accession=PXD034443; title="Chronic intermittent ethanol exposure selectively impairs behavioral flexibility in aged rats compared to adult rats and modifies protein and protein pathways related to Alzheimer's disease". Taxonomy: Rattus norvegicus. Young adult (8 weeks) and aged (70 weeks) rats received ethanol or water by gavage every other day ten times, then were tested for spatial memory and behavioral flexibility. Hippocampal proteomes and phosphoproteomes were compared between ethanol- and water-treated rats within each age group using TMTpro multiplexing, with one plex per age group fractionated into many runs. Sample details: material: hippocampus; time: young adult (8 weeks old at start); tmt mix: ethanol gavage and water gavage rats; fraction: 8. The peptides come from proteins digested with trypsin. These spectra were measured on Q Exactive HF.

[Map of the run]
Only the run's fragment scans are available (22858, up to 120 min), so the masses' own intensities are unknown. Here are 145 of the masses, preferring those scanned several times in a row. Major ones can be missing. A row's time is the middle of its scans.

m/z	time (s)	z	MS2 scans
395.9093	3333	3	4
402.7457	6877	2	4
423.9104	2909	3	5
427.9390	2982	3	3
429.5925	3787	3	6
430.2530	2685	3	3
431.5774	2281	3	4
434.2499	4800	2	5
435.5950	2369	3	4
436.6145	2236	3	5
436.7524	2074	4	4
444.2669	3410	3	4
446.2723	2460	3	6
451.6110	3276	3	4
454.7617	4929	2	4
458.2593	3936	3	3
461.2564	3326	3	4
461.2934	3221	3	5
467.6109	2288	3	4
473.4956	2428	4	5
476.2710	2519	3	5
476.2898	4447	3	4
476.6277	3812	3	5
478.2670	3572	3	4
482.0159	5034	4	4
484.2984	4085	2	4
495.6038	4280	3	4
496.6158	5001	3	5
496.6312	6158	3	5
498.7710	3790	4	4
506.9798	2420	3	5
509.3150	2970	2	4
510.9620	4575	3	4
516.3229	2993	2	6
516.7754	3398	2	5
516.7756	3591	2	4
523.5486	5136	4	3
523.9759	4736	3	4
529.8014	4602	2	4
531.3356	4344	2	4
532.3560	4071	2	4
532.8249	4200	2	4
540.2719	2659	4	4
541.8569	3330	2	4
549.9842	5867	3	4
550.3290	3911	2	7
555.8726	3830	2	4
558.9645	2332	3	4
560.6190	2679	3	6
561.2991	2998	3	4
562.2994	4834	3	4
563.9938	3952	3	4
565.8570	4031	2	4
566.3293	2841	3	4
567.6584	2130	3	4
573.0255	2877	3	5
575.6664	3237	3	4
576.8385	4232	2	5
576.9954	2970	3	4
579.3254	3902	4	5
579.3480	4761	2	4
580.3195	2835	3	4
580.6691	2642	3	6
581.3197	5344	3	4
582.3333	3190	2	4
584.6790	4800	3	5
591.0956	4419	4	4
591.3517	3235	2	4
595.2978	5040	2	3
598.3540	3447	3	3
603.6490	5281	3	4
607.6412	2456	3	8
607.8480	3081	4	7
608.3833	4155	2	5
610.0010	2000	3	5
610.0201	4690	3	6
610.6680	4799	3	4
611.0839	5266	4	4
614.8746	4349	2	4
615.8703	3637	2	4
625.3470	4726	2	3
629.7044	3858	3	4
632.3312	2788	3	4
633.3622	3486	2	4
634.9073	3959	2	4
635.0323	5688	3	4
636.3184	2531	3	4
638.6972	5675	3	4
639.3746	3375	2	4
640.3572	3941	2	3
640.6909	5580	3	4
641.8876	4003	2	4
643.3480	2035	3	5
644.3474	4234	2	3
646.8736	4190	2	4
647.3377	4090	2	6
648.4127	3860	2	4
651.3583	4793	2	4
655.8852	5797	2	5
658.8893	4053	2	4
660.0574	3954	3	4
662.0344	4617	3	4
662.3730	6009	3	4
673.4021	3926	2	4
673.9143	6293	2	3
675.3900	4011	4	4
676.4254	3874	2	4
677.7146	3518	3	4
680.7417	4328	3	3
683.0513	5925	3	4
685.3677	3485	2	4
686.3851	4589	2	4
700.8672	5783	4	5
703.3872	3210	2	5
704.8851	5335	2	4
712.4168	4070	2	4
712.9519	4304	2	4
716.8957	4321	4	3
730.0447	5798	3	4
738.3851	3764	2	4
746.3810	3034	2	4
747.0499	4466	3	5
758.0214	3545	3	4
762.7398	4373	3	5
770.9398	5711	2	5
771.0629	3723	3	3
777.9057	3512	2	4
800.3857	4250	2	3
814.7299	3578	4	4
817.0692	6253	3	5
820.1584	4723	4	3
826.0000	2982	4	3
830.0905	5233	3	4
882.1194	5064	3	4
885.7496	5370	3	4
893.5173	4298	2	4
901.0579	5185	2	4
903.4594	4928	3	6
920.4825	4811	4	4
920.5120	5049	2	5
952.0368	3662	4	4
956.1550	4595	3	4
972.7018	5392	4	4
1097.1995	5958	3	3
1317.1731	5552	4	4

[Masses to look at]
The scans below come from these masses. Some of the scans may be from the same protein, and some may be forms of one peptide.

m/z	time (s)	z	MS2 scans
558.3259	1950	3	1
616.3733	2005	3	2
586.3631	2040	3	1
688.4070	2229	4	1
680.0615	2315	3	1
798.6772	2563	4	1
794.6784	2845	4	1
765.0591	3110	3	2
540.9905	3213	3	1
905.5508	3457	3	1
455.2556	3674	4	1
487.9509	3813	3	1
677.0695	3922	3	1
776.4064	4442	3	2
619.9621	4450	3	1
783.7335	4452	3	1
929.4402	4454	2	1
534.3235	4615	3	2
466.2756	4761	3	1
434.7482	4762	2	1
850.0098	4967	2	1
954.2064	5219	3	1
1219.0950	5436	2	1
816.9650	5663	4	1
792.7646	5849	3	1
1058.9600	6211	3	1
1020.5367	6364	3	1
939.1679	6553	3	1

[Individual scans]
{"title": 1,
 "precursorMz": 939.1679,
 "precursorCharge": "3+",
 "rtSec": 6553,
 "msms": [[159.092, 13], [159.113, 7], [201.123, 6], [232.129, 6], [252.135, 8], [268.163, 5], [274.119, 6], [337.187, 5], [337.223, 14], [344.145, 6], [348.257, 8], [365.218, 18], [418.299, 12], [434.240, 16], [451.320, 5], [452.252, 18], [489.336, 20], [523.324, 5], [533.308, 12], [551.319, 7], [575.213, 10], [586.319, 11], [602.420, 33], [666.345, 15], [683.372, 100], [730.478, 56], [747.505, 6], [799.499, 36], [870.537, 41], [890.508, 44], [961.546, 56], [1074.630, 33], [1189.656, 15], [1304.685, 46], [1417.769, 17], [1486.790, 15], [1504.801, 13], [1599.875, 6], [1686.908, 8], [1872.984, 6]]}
Fragment annotation: 232.129: y2 +VN, 586.319: y6, 683.372: y7 +P, 418.299: b1 +[+304.2071]-L, 489.336: b2 +A, 602.420: b3 +L, 730.478: b4 +Q, 890.508: b5 +C[+57.0215], 961.546: b6 +A, 1074.630: b7 +L, 1189.656: b8 +D, 1304.685: b9 +D, 1417.769: b10 +I, 1504.801: b11 +S, 666.345: y7-NH3, 1486.790: b11-H2O, 1599.875: b12-H2O, 1686.908: b13-H2O, 1872.984: b14-H2O, 201.123: int(IS), 252.135: int(PPG), 268.163: int(PGL), 274.119: int(SW), 344.145: int(LDD), 365.218: int(LPPG), 452.252: int(PPGLS), 551.319: int(PPGLSV), 159.092: immonium W
Sequence: [+304.2071]-LALQC[+57.0215]ALDDISLSWELPPGLSVN
Certainty: almost certain
Alternatives: none close
From: von Willebrand factor A domain-containing protein 5A (Vwa5a, Q75WE7)

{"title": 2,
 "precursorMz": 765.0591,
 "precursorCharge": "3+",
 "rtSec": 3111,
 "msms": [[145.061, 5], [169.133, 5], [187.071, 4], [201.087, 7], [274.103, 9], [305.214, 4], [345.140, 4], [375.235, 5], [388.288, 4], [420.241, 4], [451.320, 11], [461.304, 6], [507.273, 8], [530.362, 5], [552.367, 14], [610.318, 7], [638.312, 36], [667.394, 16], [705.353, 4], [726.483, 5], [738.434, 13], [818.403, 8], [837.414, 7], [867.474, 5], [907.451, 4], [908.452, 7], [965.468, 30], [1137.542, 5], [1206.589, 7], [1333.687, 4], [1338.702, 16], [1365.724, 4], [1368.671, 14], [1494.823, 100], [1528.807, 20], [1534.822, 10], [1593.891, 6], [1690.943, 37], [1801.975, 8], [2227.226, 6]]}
Fragment annotation: 375.235: y3 +LSR, 705.353: y6 +SQD, 965.468: y8 +PY, 1494.823: y10 +PK[+304.2071], 1593.891: y11 +V, 1690.943: y12 +P, 145.061: b2 +SG, 274.103: b3 +E, 345.140: b4 +A, 1801.975: y13-H2O, 187.071: int(GE), 201.087: int(EA), 530.362: int(PK[+304.2071]), 726.483: int(PVPK[+304.2071]), 305.214: intact tag
Sequence: SGEAEEPVPK[+304.2071]PYSQDLSR
Certainty: almost certain
Alternatives: none close
From: Protein bassoon (Bsn, O88778)

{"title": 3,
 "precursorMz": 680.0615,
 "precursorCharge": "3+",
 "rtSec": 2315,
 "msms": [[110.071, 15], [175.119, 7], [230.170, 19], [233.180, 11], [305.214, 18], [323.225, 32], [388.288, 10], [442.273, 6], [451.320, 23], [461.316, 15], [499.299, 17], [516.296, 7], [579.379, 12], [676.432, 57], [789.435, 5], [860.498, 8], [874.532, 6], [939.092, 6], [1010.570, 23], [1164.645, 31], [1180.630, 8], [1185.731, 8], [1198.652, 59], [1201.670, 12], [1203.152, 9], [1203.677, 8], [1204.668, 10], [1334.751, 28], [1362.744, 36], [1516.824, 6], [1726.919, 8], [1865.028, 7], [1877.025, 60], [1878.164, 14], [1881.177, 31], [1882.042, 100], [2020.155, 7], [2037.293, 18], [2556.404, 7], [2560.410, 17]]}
Fragment annotation: 451.320: y1 +K[+304.2071], 579.379: y3 +GA, 676.432: y4 +P, 874.532: y6 +PT, 789.435: y15++, 461.316: b1 +[+304.2071]-R, 1010.570: b8, 1164.645: b10 +PG, 1362.744: b12 +PT, 1516.824: b14 +PG, 1334.751: a12, 305.214: intact tag
Sequence: [+304.2071]-RPPGSGPGPGPTPGAK[+304.2071]
Certainty: highly likely
Alternatives: none close
From: Protein bassoon (Bsn, O88778)

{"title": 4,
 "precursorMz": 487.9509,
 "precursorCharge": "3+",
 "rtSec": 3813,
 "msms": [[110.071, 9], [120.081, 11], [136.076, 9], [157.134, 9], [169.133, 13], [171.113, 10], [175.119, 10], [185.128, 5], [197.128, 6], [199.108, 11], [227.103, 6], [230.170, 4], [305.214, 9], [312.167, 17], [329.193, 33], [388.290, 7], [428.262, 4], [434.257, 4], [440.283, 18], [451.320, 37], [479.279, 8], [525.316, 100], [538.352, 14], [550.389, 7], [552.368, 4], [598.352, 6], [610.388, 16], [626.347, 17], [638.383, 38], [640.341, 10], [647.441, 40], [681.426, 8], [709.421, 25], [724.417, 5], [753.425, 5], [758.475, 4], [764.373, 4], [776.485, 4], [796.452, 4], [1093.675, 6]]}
Fragment annotation: 175.119: y1 +R, 329.193: y3 +PG, 428.262: y4 +V, 525.316: y5 +P, 640.341: y6 +D, 753.425: y7 +L, 638.383: b3 +[+304.2071]-YGL, 709.421: b4 +A, 312.167: y3-NH3, 440.283: a1, 610.388: a3, 681.426: a4, 157.134: int(LA-CO), 169.133: int(PV-CO), 171.113: int(GL), 185.128: int(LA), 197.128: int(PV), 136.076: immonium Y, 305.214: intact tag
Sequence: [+304.2071]-YGLALDPVPGR
Certainty: almost certain
Alternatives: none close
From: Protein bassoon (Bsn, O88778)

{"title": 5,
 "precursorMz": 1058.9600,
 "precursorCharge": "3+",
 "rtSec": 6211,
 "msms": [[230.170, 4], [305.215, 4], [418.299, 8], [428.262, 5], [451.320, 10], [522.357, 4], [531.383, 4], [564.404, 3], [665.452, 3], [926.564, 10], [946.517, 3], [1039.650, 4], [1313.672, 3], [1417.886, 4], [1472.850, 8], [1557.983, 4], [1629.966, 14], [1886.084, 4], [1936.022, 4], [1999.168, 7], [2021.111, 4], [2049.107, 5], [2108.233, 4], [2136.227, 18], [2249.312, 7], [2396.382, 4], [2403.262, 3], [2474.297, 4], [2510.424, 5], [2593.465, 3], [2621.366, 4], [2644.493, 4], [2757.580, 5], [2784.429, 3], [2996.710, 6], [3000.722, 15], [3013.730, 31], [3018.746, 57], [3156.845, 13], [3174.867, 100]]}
Fragment annotation: 451.320: y1 +K[+304.2071], 564.404: y2 +L, 665.452: y3 +T, 926.564: y5 +FN, 1039.650: y6 +I, 2644.493: y19, 2757.580: y20 +I, 418.299: b1 +[+304.2071]-L, 531.383: b2 +I, 1417.886: b9, 1629.966: b11 +PD, 1886.084: b13 +QQ, 1999.168: b14 +L, 2136.227: b15 +H, 2249.312: b16 +I, 2396.382: b17 +F, 2510.424: b18 +N, 2593.465: b19-H2O, 2108.233: a15, 3174.867: parent, 305.215: intact tag
Sequence: [+304.2071]-LIQQFLTLRPDQQLHIFNTLK[+304.2071]
Certainty: almost certain
Alternatives: none close
From: Phosphatidate cytidylyltransferase 2 (Cds2, Q91XU8)

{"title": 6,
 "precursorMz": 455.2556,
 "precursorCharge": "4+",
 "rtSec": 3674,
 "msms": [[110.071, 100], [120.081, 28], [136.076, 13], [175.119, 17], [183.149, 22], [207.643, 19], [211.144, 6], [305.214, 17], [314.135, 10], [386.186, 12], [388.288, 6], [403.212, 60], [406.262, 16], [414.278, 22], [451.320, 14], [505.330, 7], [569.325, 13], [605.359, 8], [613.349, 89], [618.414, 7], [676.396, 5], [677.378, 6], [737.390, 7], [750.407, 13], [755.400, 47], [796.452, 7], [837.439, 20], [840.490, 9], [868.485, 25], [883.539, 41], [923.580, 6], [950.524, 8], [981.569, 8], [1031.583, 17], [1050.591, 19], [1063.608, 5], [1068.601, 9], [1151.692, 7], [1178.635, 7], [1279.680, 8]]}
Fragment annotation: 175.119: y1 +R, 403.212: y3 +PM, 613.349: y5 +PL, 750.407: y6 +H, 837.439: y7 +S, 950.524: y8 +L, 1063.608: y9 +L, 1178.635: y10 +D, 1279.680: y11 +T, 755.400: b4, 868.485: b5 +L, 981.569: b6 +L, 1068.601: b7 +S, 386.186: y3-NH3, 737.390: b4-H2O, 1050.591: b7-H2O, 414.278: a1, 840.490: a5, 183.149: int(PL-CO), 211.144: int(PL), 314.135: int(PTD), 110.071: immonium H, 305.214: intact tag
Sequence: [+304.2071]-HPTDLLSHPLPMR
Certainty: almost certain
Alternatives: none close
From: Protein bassoon (Bsn, O88778)

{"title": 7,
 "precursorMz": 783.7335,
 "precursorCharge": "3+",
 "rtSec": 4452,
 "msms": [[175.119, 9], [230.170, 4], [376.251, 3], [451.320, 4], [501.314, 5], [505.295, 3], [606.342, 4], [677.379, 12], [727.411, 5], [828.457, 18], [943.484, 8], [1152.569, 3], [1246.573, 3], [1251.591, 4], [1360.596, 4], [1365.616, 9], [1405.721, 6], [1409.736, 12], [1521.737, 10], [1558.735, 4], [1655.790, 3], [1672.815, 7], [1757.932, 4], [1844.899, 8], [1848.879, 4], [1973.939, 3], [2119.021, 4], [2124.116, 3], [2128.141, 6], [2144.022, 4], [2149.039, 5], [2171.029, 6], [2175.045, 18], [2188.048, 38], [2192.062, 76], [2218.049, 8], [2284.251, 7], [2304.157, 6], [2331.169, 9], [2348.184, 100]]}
Fragment annotation: 175.119: y1 +R, 501.314: y4 +VLN, 727.411: y6 +PE, 828.457: y7 +T, 943.484: y8 +D, 1672.815: y15, 1844.899: y17 +TA, 1973.939: y18 +E, 376.251: b1 +[+304.2071]-A, 505.295: b2 +E, 606.342: b3 +T, 677.379: b4 +A, 1521.737: b12, 1848.879: b15 +TPE, 1558.735: y14-NH3, 1655.790: y15-NH3
Sequence: [+304.2071]-AETAPPPTSIDDTPEVLNR, carrying a sodium ion in place of a proton (+21.982 Da) at an undetermined site
Certainty: highly likely
Alternatives: none close
From: Phosphatidate cytidylyltransferase 2 (Cds2, Q91XU8)

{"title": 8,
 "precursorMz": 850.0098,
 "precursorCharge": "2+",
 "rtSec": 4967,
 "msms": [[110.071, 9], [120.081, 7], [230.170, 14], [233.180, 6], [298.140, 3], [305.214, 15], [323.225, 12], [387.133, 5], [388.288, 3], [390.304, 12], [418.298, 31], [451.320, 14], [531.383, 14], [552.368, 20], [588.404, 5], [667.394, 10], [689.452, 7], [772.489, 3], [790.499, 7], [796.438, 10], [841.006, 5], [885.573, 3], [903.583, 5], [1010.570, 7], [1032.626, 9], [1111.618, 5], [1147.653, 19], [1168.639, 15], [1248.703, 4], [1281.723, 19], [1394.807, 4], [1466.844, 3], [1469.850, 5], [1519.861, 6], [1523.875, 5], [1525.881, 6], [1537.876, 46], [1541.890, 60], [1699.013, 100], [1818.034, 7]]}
Fragment annotation: 451.320: y1 +K[+304.2071], 552.368: y2 +T, 667.394: y3 +D, 796.438: y4 +E, 1010.570: y6 +TL, 1111.618: y7 +T, 1168.639: y8 +G, 1281.723: y9 +L, 418.298: b1 +[+304.2071]-I, 531.383: b2 +L, 588.404: b3 +G, 689.452: b4 +T, 790.499: b5 +T, 903.583: b6 +L, 1032.626: b7 +E, 1147.653: b8 +D, 1248.703: b9 +T, 772.489: b5-H2O, 885.573: b6-H2O, 390.304: a1, 841.006: parent-H2O++, 1699.013: parent, 305.214: intact tag
Sequence: [+304.2071]-ILGTTLEDTK[+304.2071]
Certainty: almost certain
Alternatives: none close
From: von Willebrand factor A domain-containing protein 5A (Vwa5a, Q75WE7)

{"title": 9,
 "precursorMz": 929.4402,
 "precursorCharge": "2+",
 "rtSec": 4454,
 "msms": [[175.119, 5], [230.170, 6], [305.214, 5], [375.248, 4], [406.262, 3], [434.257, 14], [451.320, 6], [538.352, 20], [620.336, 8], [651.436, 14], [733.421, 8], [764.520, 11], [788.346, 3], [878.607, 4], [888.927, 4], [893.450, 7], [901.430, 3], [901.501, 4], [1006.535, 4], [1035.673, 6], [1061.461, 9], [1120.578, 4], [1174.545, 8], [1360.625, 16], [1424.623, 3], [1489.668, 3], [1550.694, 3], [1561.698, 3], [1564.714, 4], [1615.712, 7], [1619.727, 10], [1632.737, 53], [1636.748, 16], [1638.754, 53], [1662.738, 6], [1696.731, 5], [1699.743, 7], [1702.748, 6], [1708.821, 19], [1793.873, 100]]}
Fragment annotation: 175.119: y1 +R, 1424.623: y10, 434.257: b1 +[+304.2071]-E, 620.336: b2 +W, 733.421: b3 +L, 893.450: b4 +C[+57.0215], 1006.535: b5 +L, 1120.578: b6 +N, 788.346: y6-CH4SO, 901.430: y7-CH4SO, 1061.461: y8-CH4SO, 1174.545: y9-CH4SO, 1360.625: y10-CH4SO, 406.262: a1, 305.214: intact tag
Sequence: [+304.2071]-EWLC[+57.0215]LNC[+57.0215]QM[+15.9949]QR
Certainty: highly likely
Alternatives: none close
From: Protein bassoon (Bsn, O88778) (or a close relative)

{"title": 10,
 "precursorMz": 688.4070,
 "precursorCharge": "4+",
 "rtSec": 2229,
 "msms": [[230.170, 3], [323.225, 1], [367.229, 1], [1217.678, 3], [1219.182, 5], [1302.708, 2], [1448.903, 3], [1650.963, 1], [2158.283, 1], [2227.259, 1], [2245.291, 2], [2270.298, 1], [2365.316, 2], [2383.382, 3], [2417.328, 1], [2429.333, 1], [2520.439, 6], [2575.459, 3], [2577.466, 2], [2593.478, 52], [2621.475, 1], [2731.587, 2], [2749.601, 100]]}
Fragment annotation: 2270.298: y13-H2O
Sequence: [+304.2071]-ASEPSK[+304.2071]TSSSAPEK[+304.2071]K[+304.2071]
Certainty: about even
Alternatives: none close
From: Protein bassoon (Bsn, O88778), if the peptide is right

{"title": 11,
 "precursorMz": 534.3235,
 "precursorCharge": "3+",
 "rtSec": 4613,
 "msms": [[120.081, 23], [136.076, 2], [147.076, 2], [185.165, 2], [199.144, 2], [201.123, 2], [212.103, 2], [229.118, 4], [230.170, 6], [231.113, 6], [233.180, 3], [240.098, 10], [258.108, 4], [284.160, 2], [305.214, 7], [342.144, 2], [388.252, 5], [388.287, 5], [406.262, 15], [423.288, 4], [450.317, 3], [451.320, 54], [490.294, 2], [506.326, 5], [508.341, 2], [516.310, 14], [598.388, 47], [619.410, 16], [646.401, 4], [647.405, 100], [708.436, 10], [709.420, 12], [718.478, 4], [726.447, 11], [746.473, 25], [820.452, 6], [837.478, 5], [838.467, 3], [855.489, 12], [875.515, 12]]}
Fragment annotation: 451.320: y1 +K[+304.2071], 598.388: y2 +F, 726.447: y3 +Q, 855.489: y4 +E, 406.262: b1 +[+304.2071]-T, 647.405: b3 +QL, 746.473: b4 +V, 875.515: b5 +E, 708.436: y3-H2O, 709.420: y3-NH3, 837.478: y4-H2O, 838.467: y4-NH3, 516.310: b2-H2O, 506.326: a2, 619.410: a3, 718.478: a4, 201.123: int(VE-CO), 229.118: int(VE), 240.098: int(EQ-H2O), 258.108: int(EQ), 120.081: immonium F, 305.214: intact tag
Sequence: [+304.2071]-TQLVEQFK[+304.2071]
Certainty: almost certain
Alternatives: none close
From: SLIT-ROBO Rho GTPase activating protein 3 (Srgap3, A0A8I6GHT9)

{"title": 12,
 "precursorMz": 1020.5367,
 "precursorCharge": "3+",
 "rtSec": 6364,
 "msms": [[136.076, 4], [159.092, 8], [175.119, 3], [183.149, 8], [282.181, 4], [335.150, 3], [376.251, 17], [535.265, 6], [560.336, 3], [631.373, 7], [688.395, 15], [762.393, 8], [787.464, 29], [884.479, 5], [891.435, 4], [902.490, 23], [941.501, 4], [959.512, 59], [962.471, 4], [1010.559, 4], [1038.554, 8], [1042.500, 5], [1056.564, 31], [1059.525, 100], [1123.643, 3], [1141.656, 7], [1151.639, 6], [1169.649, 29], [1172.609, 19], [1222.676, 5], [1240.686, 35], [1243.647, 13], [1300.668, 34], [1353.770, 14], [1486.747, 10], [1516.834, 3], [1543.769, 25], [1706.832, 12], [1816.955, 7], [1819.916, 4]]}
Fragment annotation: 175.119: y1 +R, 335.150: y2 +C[+57.0215], 535.265: y4 +SL, 762.393: y6 +NI, 891.435: y7 +E, 962.471: y8 +A, 1059.525: y9 +P, 1172.609: y10 +L, 1243.647: y11 +A, 1300.668: y12 +G, 1486.747: y13 +W, 1543.769: y14 +G, 1706.832: y15 +Y, 1819.916: y16 +L, 376.251: b1 +[+304.2071]-A, 560.336: b3 +PS, 631.373: b4 +A, 688.395: b5 +G, 787.464: b6 +V, 902.490: b7 +D, 959.512: b8 +G, 1056.564: b9 +P, 1169.649: b10 +L, 1240.686: b11 +A, 1353.770: b12 +L, 1516.834: b13 +Y, 1816.955: b16 +GWG, 1042.500: y9-NH3, 884.479: b7-H2O, 941.501: b8-H2O, 1038.554: b9-H2O, 1151.639: b10-H2O, 1222.676: b11-H2O, 1141.656: a10, 282.181: int(PLA), 136.076: immonium Y, 159.092: immonium W
Sequence: [+304.2071]-APSAGVDGPLALYGWGALPAENISLC[+57.0215]R
Certainty: almost certain
Alternatives: none close
From: Protein bassoon (Bsn, O88778)

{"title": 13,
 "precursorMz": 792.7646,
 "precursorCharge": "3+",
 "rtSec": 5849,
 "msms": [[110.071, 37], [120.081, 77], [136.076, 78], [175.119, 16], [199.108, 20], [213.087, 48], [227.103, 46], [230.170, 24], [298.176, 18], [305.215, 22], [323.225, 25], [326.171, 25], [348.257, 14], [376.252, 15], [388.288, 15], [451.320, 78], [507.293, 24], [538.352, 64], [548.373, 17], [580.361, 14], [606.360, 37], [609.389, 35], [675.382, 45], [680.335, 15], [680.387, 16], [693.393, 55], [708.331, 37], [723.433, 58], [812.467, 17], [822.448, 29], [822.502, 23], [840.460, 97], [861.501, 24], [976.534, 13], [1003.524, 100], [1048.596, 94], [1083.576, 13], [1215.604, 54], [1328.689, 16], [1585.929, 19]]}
Fragment annotation: 451.320: y1 +K[+304.2071], 538.352: y2 +S, 609.389: y3 +A, 723.433: y4 +N, 822.502: y5 +V, 1048.596: y7 +PE, 376.252: b1 +[+304.2071]-A, 507.293: b2 +M, 606.360: b3 +V, 693.393: b4 +S, 840.460: b5 +F, 1003.524: b6 +Y, 1215.604: b8 +PD, 1328.689: b9 +I, 675.382: b4-H2O, 822.448: b5-H2O, 348.257: a1, 812.467: a5, 199.108: int(PE-CO), 213.087: int(PD), 227.103: int(PE), 326.171: int(PDI), 120.081: immonium F, 136.076: immonium Y, 305.215: intact tag
Sequence: [+304.2071]-AMVSFYPDIPEVNASK[+304.2071]
Certainty: almost certain
Alternatives: none close
From: von Willebrand factor A domain-containing protein 5A (Vwa5a, Q75WE7)

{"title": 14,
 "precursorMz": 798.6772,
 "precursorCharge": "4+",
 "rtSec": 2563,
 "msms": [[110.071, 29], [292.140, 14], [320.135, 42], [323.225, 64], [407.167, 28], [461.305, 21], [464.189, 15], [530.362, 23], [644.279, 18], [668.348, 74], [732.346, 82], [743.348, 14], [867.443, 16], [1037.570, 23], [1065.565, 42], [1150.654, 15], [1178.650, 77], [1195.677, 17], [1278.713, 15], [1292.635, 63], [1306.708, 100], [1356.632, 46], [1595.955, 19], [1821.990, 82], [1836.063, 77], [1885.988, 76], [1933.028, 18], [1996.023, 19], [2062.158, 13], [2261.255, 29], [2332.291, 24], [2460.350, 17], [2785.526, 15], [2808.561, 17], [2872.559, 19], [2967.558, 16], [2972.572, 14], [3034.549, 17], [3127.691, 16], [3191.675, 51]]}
Fragment annotation: 732.346: y6, 1356.632: y12, 1885.988: y14 +PK[+304.2071], 1195.677: b9, 1306.708: b10 +Q[-17.0265], 1836.063: b12 +PK[+304.2071], 2062.158: b14 +PE, 2261.255: b16 +AQ, 2332.291: b17 +A, 2460.350: b18 +Q, 668.348: y6-CH4SO, 867.443: y8-CH4SO, 1292.635: y12-CH4SO, 1821.990: y14-CH4SO, 1933.028: y15-CH4SO, 1065.565: b8-NH3, 1178.650: b9-NH3, 1278.713: a10, 3191.675: parent, 530.362: int(PK[+304.2071]), 110.071: immonium H
Sequence: [+304.2071]-QAHSGPTVLQ[-17.0265]PK[+304.2071]PEAQAQPQM[+15.9949]QGR
Certainty: less likely
Alternatives: [+304.2071]-Q[-17.0265]AHSGPTVLQPK[+304.2071]PEAQAQPQM[+15.9949]QGR [less likely]
The doubt is over which residue is modified.
From: Protein bassoon (Bsn, O88778), if the peptide is right

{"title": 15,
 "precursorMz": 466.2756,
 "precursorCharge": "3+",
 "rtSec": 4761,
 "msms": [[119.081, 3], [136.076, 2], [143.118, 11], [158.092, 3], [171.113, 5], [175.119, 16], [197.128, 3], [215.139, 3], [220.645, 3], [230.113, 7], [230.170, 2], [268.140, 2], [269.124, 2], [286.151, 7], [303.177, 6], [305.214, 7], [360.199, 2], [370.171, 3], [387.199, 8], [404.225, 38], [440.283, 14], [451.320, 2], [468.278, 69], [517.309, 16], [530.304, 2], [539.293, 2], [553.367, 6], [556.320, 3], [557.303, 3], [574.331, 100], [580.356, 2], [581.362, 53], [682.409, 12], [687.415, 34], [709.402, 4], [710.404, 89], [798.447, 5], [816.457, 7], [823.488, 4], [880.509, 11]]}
Fragment annotation: 175.119: y1 +R, 303.177: y2 +Q, 404.225: y3 +T, 517.309: y4 +I, 574.331: y5 +G, 687.415: y6 +L, 816.457: y7 +E, 468.278: b1 +[+304.2071]-Y, 581.362: b2 +L, 710.404: b3 +E, 823.488: b4 +L, 880.509: b5 +G, 158.092: y1-NH3, 286.151: y2-NH3, 387.199: y3-NH3, 556.320: y5-H2O, 557.303: y5-NH3, 798.447: y7-H2O, 440.283: a1, 553.367: a2, 682.409: a3, 143.118: int(LG-CO), 171.113: int(LG), 197.128: int(IT-H2O), 215.139: int(IT), 230.113: int(TQ), 136.076: immonium Y, 305.214: intact tag
Sequence: [+304.2071]-YLELGITQR
Certainty: almost certain
Alternatives: none close
From: Protein bassoon (Bsn, O88778)

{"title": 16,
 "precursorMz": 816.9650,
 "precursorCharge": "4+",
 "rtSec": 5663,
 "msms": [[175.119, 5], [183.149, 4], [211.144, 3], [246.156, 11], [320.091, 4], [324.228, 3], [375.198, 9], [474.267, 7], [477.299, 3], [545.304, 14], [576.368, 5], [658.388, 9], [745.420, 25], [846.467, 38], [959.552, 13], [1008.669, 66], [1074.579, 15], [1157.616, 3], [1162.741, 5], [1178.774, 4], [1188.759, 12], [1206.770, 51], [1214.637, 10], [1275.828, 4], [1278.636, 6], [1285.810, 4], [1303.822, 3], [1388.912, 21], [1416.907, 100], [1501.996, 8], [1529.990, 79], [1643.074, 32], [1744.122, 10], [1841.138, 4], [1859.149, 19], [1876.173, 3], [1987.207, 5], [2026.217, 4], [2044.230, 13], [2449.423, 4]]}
Fragment annotation: 175.119: y1 +R, 246.156: y2 +A, 375.198: y3 +E, 474.267: y4 +V, 545.304: y5 +A, 658.388: y6 +L, 745.420: y7 +S, 846.467: y8 +T, 959.552: y9 +L, 1074.579: y10 +D, 1278.636: y12 +GM[+15.9949], 477.299: b2 +[+304.2071]-TA, 576.368: b3 +V, 1008.669: b4 +K[+304.2071], 1206.770: b6 +PT, 1303.822: b7 +P, 1416.907: b8 +I, 1529.990: b9 +I, 1643.074: b10 +L, 1744.122: b11 +T, 1859.149: b12 +D, 1987.207: b13 +Q, 2044.230: b14 +G, 1157.616: y11-CH4SO, 1214.637: y12-CH4SO, 1188.759: b6-H2O, 1285.810: b7-H2O, 1841.138: b12-H2O, 2026.217: b14-H2O, 1178.774: a6, 1275.828: a7, 1388.912: a8, 1501.996: a9, 183.149: int(PI-CO), 211.144: int(PI), 320.091: int(GM[+15.9949]D), 324.228: int(PII)
Sequence: [+304.2071]-TAVK[+304.2071]PTPIILTDQGM[+15.9949]DLTSLAVEAR
Certainty: almost certain
Alternatives: none close
From: Protein bassoon (Bsn, O88778)

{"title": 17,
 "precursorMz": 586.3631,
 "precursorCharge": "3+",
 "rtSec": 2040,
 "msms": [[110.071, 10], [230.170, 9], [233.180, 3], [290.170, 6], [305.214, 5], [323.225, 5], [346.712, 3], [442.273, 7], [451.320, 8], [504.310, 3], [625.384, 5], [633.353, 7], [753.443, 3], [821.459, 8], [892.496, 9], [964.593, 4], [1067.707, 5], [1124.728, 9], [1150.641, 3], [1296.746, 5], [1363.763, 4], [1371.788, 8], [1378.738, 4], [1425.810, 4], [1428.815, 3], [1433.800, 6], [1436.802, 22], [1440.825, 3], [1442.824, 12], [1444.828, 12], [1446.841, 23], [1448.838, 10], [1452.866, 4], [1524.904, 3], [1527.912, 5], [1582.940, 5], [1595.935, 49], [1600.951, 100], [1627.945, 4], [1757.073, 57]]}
Fragment annotation: 451.320: y1 +K[+304.2071], 1067.707: y4 +PSK[+304.2071], 1124.728: y5 +G, 442.273: y7+++ +AE, 504.310: b3 +[+304.2071]-GAA, 633.353: b4 +E, 1757.073: parent, 305.214: intact tag
Sequence: [+304.2071]-GAAEGPSK[+304.2071]K[+304.2071]
Certainty: highly likely
Alternatives: none close
From: Cleavage and polyadenylation specific factor 1 (Cpsf1, A0A0G2JYV2)

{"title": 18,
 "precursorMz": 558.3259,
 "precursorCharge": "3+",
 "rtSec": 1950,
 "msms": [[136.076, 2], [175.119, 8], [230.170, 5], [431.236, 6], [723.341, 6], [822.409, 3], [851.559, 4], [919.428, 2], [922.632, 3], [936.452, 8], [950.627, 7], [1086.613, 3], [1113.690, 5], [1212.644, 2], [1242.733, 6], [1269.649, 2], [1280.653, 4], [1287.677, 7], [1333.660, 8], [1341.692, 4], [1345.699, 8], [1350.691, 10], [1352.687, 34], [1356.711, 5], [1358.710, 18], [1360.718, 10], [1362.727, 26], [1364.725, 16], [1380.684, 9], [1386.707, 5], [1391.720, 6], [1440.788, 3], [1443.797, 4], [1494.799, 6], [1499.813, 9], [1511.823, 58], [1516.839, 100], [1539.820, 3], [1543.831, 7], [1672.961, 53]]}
Fragment annotation: 175.119: y1 +R, 431.236: y3 +QQ, 723.341: y5 +YE, 822.409: y6 +V, 936.452: y7 +N, 851.559: b2 +[+304.2071]-K[+304.2071]N, 950.627: b3 +V, 1113.690: b4 +Y, 1242.733: b5 +E, 919.428: y7-NH3, 922.632: a3, 1672.961: parent, 136.076: immonium Y
Sequence: [+304.2071]-K[+304.2071]NVYEQQR
Certainty: highly likely
Alternatives: none close
From: Protein bassoon (Bsn, O88778)

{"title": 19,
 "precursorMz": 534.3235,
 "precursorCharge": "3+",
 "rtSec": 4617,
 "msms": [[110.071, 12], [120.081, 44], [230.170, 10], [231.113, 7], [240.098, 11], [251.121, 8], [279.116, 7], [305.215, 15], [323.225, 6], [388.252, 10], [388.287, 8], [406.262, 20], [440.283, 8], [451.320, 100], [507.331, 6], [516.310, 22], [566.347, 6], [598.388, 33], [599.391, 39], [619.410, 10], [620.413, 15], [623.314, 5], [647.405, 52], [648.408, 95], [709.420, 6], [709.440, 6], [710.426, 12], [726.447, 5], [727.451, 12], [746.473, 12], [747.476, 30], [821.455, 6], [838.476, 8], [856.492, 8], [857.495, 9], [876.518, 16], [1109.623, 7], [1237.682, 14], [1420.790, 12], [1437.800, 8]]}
The same precursor as scan 11 and at about the same time. The peaks in common include that scan's b1, b3, b4, y1, y2 and y3.
Fragment annotation: 451.320: y1 +K[+304.2071], 598.388: y2 +F, 726.447: y3 +Q, 406.262: b1 +[+304.2071]-T, 647.405: b3 +QL, 746.473: b4 +V, 709.420: y3-NH3, 516.310: b2-H2O, 619.410: a3, 120.081: immonium F, 305.215: intact tag
Sequence: [+304.2071]-TQLVEQFK[+304.2071]
Certainty: almost certain
Alternatives: none close
From: SLIT-ROBO Rho GTPase activating protein 3 (Srgap3, A0A8I6GHT9)

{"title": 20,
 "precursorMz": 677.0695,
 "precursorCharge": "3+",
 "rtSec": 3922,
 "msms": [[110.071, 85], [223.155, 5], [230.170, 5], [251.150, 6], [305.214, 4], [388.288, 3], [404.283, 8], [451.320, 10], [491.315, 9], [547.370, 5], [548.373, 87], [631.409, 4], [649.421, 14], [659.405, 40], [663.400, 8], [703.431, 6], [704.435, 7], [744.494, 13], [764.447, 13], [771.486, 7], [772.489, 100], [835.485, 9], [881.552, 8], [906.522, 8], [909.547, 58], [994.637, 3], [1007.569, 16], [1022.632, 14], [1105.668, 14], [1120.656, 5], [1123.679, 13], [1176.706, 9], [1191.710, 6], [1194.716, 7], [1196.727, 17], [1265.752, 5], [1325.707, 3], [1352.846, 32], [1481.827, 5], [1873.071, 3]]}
Fragment annotation: 451.320: y1 +K[+304.2071], 548.373: y2 +P, 663.400: y3 +D, 764.447: y4 +T, 835.485: y5 +A, 906.522: y6 +A, 1007.569: y7 +T, 1120.656: y8 +I, 404.283: b1 +[+304.2071]-V, 491.315: b2 +S, 659.405: b4 +PA, 772.489: b5 +I, 909.547: b6 +H, 1022.632: b7 +I, 1123.679: b8 +T, 1194.716: b9 +A, 1265.752: b10 +A, 1481.827: b12 +TD, 1105.668: b8-H2O, 1176.706: b9-H2O, 631.409: a4, 744.494: a5, 881.552: a6, 994.637: a7, 223.155: int(IH-CO), 251.150: int(IH), 110.071: immonium H, 305.214: intact tag
Sequence: [+304.2071]-VSPAIHITAATDPK[+304.2071]
Certainty: almost certain
Alternatives: none close
From: Protein bassoon (Bsn, O88778)

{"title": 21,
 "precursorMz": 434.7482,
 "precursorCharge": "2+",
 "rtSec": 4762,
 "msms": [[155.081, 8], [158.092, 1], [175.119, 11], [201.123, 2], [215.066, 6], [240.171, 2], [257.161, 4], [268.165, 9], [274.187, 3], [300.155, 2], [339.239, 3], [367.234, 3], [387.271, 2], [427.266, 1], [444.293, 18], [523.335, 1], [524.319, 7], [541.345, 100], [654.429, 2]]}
Fragment annotation: 175.119: y1 +R, 274.187: y2 +V, 387.271: y3 +I, 444.293: y4 +G, 541.345: y5 +P, 654.429: y6 +L, 215.066: b2 +[+42.0106]-GD, 158.092: y1-NH3, 257.161: y2-NH3, 427.266: y4-NH3, 524.319: y5-NH3, 300.155: a3, 155.081: int(PG), 268.165: int(LPG), 367.234: int(PGIV)
Sequence: [+42.0106]-GDLPGIVR
Certainty: almost certain
Alternatives: none close
From: CB1 cannabinoid receptor-interacting protein 1 (Cnrip1, Q5M7A7)

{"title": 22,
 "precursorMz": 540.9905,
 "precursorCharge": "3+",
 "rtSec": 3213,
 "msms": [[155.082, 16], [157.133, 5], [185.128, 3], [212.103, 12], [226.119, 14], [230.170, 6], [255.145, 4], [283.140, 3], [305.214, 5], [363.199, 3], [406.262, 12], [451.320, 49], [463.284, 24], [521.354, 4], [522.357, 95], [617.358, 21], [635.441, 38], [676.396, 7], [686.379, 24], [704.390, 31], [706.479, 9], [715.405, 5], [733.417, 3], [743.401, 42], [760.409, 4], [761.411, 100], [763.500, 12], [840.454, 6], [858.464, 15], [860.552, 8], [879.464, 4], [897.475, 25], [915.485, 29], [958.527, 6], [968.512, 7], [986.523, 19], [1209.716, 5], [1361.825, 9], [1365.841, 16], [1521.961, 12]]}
Fragment annotation: 451.320: y1 +K[+304.2071], 522.357: y2 +A, 635.441: y3 +L, 706.479: y4 +A, 763.500: y5 +G, 860.552: y6 +P, 406.262: b1 +[+304.2071]-T, 463.284: b2 +G, 617.358: b4 +PG, 704.390: b5 +S, 761.411: b6 +G, 858.464: b7 +P, 915.485: b8 +G, 986.523: b9 +A, 686.379: b5-H2O, 743.401: b6-H2O, 840.454: b7-H2O, 897.475: b8-H2O, 968.512: b9-H2O, 676.396: a5, 733.417: a6, 958.527: a9, 155.082: int(GP), 157.133: int(AL-CO), 185.128: int(AL), 212.103: int(GPG), 226.119: int(PGA), 283.140: int(GPGA), 305.214: intact tag
Sequence: [+304.2071]-TGPGSGPGALAK[+304.2071]
Certainty: almost certain
Alternatives: none close
From: Protein bassoon (Bsn, O88778)

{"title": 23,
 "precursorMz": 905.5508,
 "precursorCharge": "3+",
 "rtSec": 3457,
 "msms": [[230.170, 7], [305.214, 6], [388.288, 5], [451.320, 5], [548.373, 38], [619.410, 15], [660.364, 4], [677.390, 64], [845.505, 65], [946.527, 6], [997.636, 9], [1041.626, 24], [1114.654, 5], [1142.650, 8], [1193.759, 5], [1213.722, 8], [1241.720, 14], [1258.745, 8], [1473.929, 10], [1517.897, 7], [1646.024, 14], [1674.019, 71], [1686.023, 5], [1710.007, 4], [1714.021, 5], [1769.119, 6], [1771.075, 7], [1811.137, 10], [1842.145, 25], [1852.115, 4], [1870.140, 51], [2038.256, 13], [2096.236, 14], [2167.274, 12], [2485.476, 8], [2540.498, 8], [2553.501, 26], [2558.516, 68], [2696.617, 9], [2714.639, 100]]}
Fragment annotation: 451.320: y1 +K[+304.2071], 548.373: y2 +P, 619.410: y3 +A, 845.505: y5 +PE, 1041.626: y7 +PV, 1473.929: y8 +K[+304.2071], 1769.119: y11 +PVV, 2038.256: y14 +PAT, 677.390: b3 +[+304.2071]-RTD, 946.527: b6 +PAT, 1142.650: b8 +PV, 1241.720: b9 +V, 1674.019: b10 +K[+304.2071], 1771.075: b11 +P, 1870.140: b12 +V, 2096.236: b14 +PE, 2167.274: b15 +A, 660.364: b3-NH3, 1852.115: b12-H2O, 1114.654: a8, 1213.722: a9, 1646.024: a10, 1842.145: a12, 2714.639: parent, 305.214: intact tag
Sequence: [+304.2071]-RTDPATPVVK[+304.2071]PVPEAPK[+304.2071]
Certainty: almost certain
Alternatives: none close
From: Protein bassoon (Bsn, O88778)

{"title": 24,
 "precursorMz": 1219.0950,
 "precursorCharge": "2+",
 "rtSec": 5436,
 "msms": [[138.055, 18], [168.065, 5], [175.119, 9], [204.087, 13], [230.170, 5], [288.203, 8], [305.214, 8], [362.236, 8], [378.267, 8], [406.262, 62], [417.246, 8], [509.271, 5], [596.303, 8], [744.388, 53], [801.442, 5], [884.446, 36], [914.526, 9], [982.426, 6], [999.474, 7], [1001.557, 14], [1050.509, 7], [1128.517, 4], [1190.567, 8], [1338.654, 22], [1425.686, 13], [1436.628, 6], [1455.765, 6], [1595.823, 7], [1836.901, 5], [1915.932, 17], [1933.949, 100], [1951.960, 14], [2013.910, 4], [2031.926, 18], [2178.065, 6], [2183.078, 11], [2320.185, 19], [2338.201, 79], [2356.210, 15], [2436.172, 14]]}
Fragment annotation: 175.119: y1 +R, 288.203: y2 +L, 417.246: y3 +E, 744.388: y6 +PTE, 982.426: y8 +AS[+79.9663], 1436.628: y12, 2031.926: y18, 406.262: b1 +[+304.2071]-T, 801.442: b5, 914.526: b6 +L, 1001.557: b7 +S, 1455.765: b11, 884.446: y8-H3PO4, 999.474: y9-H3PO4, 1128.517: y10-H3PO4, 1338.654: y12-H3PO4, 1425.686: y13-H3PO4, 1836.901: y17-H3PO4, 1933.949: y18-H3PO4, 2013.910: y18-H2O, 1595.823: b13-H3PO4, 378.267: a1, 509.271: int(PPSNL), 596.303: int(PPSNLS), 305.214: intact tag
Sequence: [+304.2071]-TPPSNLSPIEDAS[+79.9663]PTEELR
Certainty: almost certain
Alternatives: none close
From: Protein bassoon (Bsn, O88778) (or a close relative)

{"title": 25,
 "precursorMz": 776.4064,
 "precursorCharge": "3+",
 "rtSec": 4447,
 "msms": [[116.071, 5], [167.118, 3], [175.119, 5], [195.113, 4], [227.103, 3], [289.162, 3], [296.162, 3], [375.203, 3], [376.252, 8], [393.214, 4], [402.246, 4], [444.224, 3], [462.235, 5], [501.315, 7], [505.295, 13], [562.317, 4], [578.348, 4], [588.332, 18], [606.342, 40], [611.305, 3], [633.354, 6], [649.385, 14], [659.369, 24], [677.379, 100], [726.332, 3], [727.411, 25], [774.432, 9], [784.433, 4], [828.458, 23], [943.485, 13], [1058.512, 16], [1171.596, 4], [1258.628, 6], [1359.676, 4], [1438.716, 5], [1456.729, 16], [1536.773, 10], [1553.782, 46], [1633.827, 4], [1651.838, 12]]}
Against scan 7, this peptide measures about 21.98 Da lighter. The peaks in common include that scan's b2, b3, b4, y1, y4, y6, y7 and y8.
Fragment annotation: 175.119: y1 +R, 289.162: y2 +N, 402.246: y3 +L, 501.315: y4 +V, 727.411: y6 +PE, 828.458: y7 +T, 943.485: y8 +D, 1058.512: y9 +D, 1171.596: y10 +I, 1258.628: y11 +S, 1359.676: y12 +T, 1456.729: y13 +P, 1553.782: y14 +P, 376.252: b1 +[+304.2071]-A, 505.295: b2 +E, 606.342: b3 +T, 677.379: b4 +A, 774.432: b5 +P, 1438.716: y13-H2O, 588.332: b3-H2O, 659.369: b4-H2O, 578.348: a3, 649.385: a4, 167.118: int(PP-CO), 195.113: int(PP), 227.103: int(PE), 296.162: int(PPT), 393.214: int(PPPT), 611.305: int(PPTSID)
Sequence: [+304.2071]-AETAPPPTSIDDTPEVLNR
Certainty: almost certain
Alternatives: none close
From: Phosphatidate cytidylyltransferase 2 (Cds2, Q91XU8)

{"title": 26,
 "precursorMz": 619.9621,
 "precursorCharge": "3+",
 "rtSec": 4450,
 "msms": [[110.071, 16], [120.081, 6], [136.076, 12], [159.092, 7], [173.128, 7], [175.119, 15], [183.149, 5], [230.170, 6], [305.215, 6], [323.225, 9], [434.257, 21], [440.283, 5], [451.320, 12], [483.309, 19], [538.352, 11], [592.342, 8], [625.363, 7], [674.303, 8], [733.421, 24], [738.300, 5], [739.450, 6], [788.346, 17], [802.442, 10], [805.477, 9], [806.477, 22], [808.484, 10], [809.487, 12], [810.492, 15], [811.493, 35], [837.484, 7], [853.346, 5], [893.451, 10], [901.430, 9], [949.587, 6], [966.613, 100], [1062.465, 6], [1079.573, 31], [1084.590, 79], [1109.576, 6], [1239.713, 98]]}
The same neutral mass as scan 9, at another charge and at about the same time. Recurring here: scan 9's b1, b3, b4 and y1.
Fragment annotation: 175.119: y1 +R, 738.300: y5, 434.257: b1 +[+304.2071]-E, 733.421: b3 +WL, 893.451: b4 +C[+57.0215], 674.303: y5-CH4SO, 788.346: y6-CH4SO, 901.430: y7-CH4SO, 592.342: a2, 159.092: immonium W, 305.215: intact tag
Sequence: [+304.2071]-EWLC[+57.0215]LNC[+57.0215]QM[+15.9949]QR
Certainty: highly likely
Alternatives: none close
From: Protein bassoon (Bsn, O88778) (or a close relative)

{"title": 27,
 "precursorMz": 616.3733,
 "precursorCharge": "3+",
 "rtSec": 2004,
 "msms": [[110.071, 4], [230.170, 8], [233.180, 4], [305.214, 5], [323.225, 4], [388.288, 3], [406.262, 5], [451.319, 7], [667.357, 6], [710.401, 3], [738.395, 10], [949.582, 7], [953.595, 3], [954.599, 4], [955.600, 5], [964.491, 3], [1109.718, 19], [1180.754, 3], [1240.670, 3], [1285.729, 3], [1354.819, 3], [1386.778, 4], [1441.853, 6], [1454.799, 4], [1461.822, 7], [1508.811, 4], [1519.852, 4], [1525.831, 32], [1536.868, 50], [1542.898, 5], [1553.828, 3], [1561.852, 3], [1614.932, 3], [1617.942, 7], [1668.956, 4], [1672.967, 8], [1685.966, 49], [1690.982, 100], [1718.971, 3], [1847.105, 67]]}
Fragment annotation: 451.319: y1 +K[+304.2071], 1109.718: y4 +PEK[+304.2071], 1180.754: y5 +A, 1354.819: y7 +SS, 1441.853: y8 +S, 406.262: b1 +[+304.2071]-T, 667.357: b4 +SSS, 738.395: b5 +A, 964.491: b7 +PE, 710.401: a5, 1847.105: parent, 305.214: intact tag
Sequence: [+304.2071]-TSSSAPEK[+304.2071]K[+304.2071]
Certainty: highly likely
Alternatives: none close
From: Protein bassoon (Bsn, O88778)

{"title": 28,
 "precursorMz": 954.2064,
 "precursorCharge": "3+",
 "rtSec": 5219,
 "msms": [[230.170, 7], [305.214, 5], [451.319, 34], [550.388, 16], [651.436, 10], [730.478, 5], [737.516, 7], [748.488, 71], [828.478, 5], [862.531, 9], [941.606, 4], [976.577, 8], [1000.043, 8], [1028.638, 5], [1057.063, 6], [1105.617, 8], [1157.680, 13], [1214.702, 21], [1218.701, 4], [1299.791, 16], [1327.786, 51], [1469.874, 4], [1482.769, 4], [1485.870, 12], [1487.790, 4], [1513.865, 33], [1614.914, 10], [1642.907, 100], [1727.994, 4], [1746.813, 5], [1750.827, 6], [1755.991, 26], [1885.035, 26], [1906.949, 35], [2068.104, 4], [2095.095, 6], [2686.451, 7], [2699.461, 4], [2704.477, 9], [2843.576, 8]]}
Fragment annotation: 451.319: y1 +K[+304.2071], 550.388: y2 +V, 651.436: y3 +T, 748.488: y4 +P, 862.531: y5 +N, 976.577: y6 +N, 1105.617: y7 +E, 1218.701: y8 +I, 737.516: b1 +[+304.2071]-K[+304.2071], 941.606: b3 +GF, 1028.638: b4 +S, 1157.680: b5 +E, 1214.702: b6 +G, 1327.786: b7 +L, 1513.865: b8 +W, 1642.907: b9 +E, 1755.991: b10 +I, 1885.035: b11 +E, 1000.043: b12++ +N, 1057.063: b13++ +N, 730.478: y4-H2O, 2095.095: b13-H2O, 1299.791: a7, 1485.870: a8, 1614.914: a9, 1727.994: a10, 305.214: intact tag
Sequence: [+304.2071]-K[+304.2071]GFSEGLWEIENNPTVK[+304.2071]
Certainty: almost certain
Alternatives: none close
From: Hepatoma-derived growth factor (Hdgf, Q8VHK7)

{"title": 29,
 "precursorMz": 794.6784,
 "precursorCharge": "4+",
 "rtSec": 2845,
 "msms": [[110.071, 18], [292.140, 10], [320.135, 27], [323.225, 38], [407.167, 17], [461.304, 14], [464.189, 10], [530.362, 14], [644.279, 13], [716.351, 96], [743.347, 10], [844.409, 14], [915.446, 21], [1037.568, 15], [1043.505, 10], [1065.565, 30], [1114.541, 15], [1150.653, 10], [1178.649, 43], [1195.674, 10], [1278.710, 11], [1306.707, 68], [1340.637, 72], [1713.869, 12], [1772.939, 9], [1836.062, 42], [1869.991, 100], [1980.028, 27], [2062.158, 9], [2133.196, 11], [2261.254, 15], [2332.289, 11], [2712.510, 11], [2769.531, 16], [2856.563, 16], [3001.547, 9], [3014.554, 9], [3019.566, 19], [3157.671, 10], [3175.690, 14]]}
Fragment annotation: 716.351: y6, 844.409: y7 +Q, 915.446: y8 +A, 1043.505: y9 +Q, 1114.541: y10 +A, 1340.637: y12 +PE, 1772.939: y13 +K[+304.2071], 1869.991: y14 +P, 1195.674: b9, 1306.707: b10 +Q[-17.0265], 1836.062: b12 +PK[+304.2071], 2062.158: b14 +PE, 2133.196: b15 +A, 2261.254: b16 +Q, 2332.289: b17 +A, 1065.565: b8-NH3, 1178.649: b9-NH3, 1278.710: a10, 3175.690: parent, 530.362: int(PK[+304.2071]), 110.071: immonium H
Sequence: [+304.2071]-QAHSGPTVLQ[-17.0265]PK[+304.2071]PEAQAQPQMQGR
Certainty: less likely
Alternatives: [+304.2071]-Q[-17.0265]AHSGPTVLQPK[+304.2071]PEAQAQPQMQGR [less likely]
The doubt is over which residue is modified.
From: Protein bassoon (Bsn, O88778), if the peptide is right

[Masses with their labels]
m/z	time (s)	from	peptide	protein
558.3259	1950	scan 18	[+304.2071]-K[+304.2071]NVYEQQR	Bsn
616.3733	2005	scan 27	[+304.2071]-TSSSAPEK[+304.2071]K[+304.2071]	Bsn
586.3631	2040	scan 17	[+304.2071]-GAAEGPSK[+304.2071]K[+304.2071]	Cpsf1
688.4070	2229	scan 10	[+304.2071]-ASEPSK[+304.2071]TSSSAPEK[+304.2071]K[+304.2071] (uncertain)	Bsn, if the peptide is right
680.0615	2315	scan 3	[+304.2071]-RPPGSGPGPGPTPGAK[+304.2071]	Bsn
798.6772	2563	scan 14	[+304.2071]-QAHSGPTVLQ[-17.0265]PK[+304.2071]PEAQAQPQM[+15.9949]QGR (only a guess)	Bsn, if the peptide is right
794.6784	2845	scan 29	[+304.2071]-QAHSGPTVLQ[-17.0265]PK[+304.2071]PEAQAQPQMQGR (only a guess)	Bsn, if the peptide is right
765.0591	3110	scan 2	SGEAEEPVPK[+304.2071]PYSQDLSR	Bsn
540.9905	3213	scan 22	[+304.2071]-TGPGSGPGALAK[+304.2071]	Bsn
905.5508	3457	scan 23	[+304.2071]-RTDPATPVVK[+304.2071]PVPEAPK[+304.2071]	Bsn
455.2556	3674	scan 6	[+304.2071]-HPTDLLSHPLPMR	Bsn
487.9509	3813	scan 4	[+304.2071]-YGLALDPVPGR	Bsn
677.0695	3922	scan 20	[+304.2071]-VSPAIHITAATDPK[+304.2071]	Bsn
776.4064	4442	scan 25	[+304.2071]-AETAPPPTSIDDTPEVLNR	Cds2
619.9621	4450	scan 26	[+304.2071]-EWLC[+57.0215]LNC[+57.0215]QM[+15.9949]QR	Bsn (or a close relative)
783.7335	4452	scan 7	[+304.2071]-AETAPPPTSIDDTPEVLNR and a sodium ion in place of a proton (+21.982 Da), position not fixed by the fragments	Cds2
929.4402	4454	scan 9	[+304.2071]-EWLC[+57.0215]LNC[+57.0215]QM[+15.9949]QR	Bsn (or a close relative)
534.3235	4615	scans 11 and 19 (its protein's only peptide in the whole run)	[+304.2071]-TQLVEQFK[+304.2071]	Srgap3 (rests on one peptide)
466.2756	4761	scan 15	[+304.2071]-YLELGITQR	Bsn
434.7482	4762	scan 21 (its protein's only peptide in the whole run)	[+42.0106]-GDLPGIVR	Cnrip1 (rests on one peptide)
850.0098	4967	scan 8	[+304.2071]-ILGTTLEDTK[+304.2071]	Vwa5a
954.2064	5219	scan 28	[+304.2071]-K[+304.2071]GFSEGLWEIENNPTVK[+304.2071]	Hdgf
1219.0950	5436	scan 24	[+304.2071]-TPPSNLSPIEDAS[+79.9663]PTEELR	Bsn (or a close relative)
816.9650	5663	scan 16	[+304.2071]-TAVK[+304.2071]PTPIILTDQGM[+15.9949]DLTSLAVEAR	Bsn
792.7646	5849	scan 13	[+304.2071]-AMVSFYPDIPEVNASK[+304.2071]	Vwa5a
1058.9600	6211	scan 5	[+304.2071]-LIQQFLTLRPDQQLHIFNTLK[+304.2071]	Cds2
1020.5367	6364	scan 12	[+304.2071]-APSAGVDGPLALYGWGALPAENISLC[+57.0215]R	Bsn
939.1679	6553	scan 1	[+304.2071]-LALQC[+57.0215]ALDDISLSWELPPGLSVN	Vwa5a

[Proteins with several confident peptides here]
- Scans 1, 8 and 13: 3 peptides of von Willebrand factor A domain-containing protein 5A (Vwa5a, Q75WE7). These scans cover residues 262-277, 460-482 and 713-722 of its 822 residues.
- Scans 2, 3, 4, 6, 9, 12, 15, 16, 18, 20, 22, 23, 24, 26 and 27: 14 peptides of Protein bassoon (Bsn, O88778). These scans cover residues 211-221, 395-410, 417-428, 598-606, 638-672, 1087-1105, 1609-1635, 1661-1685, 1687-1697, 2040-2052, 2678-2691, 2972-2980 and 3409-3416 of its 3938 residues. 2 of the peptides could also come from a close relative. Scans 10, 14 and 29 may belong here too.
- Scans 5, 7 and 25: 2 peptides of Phosphatidate cytidylyltransferase 2 (Cds2, Q91XU8). These scans cover residues 38-56 and 407-427 of its 443 residues.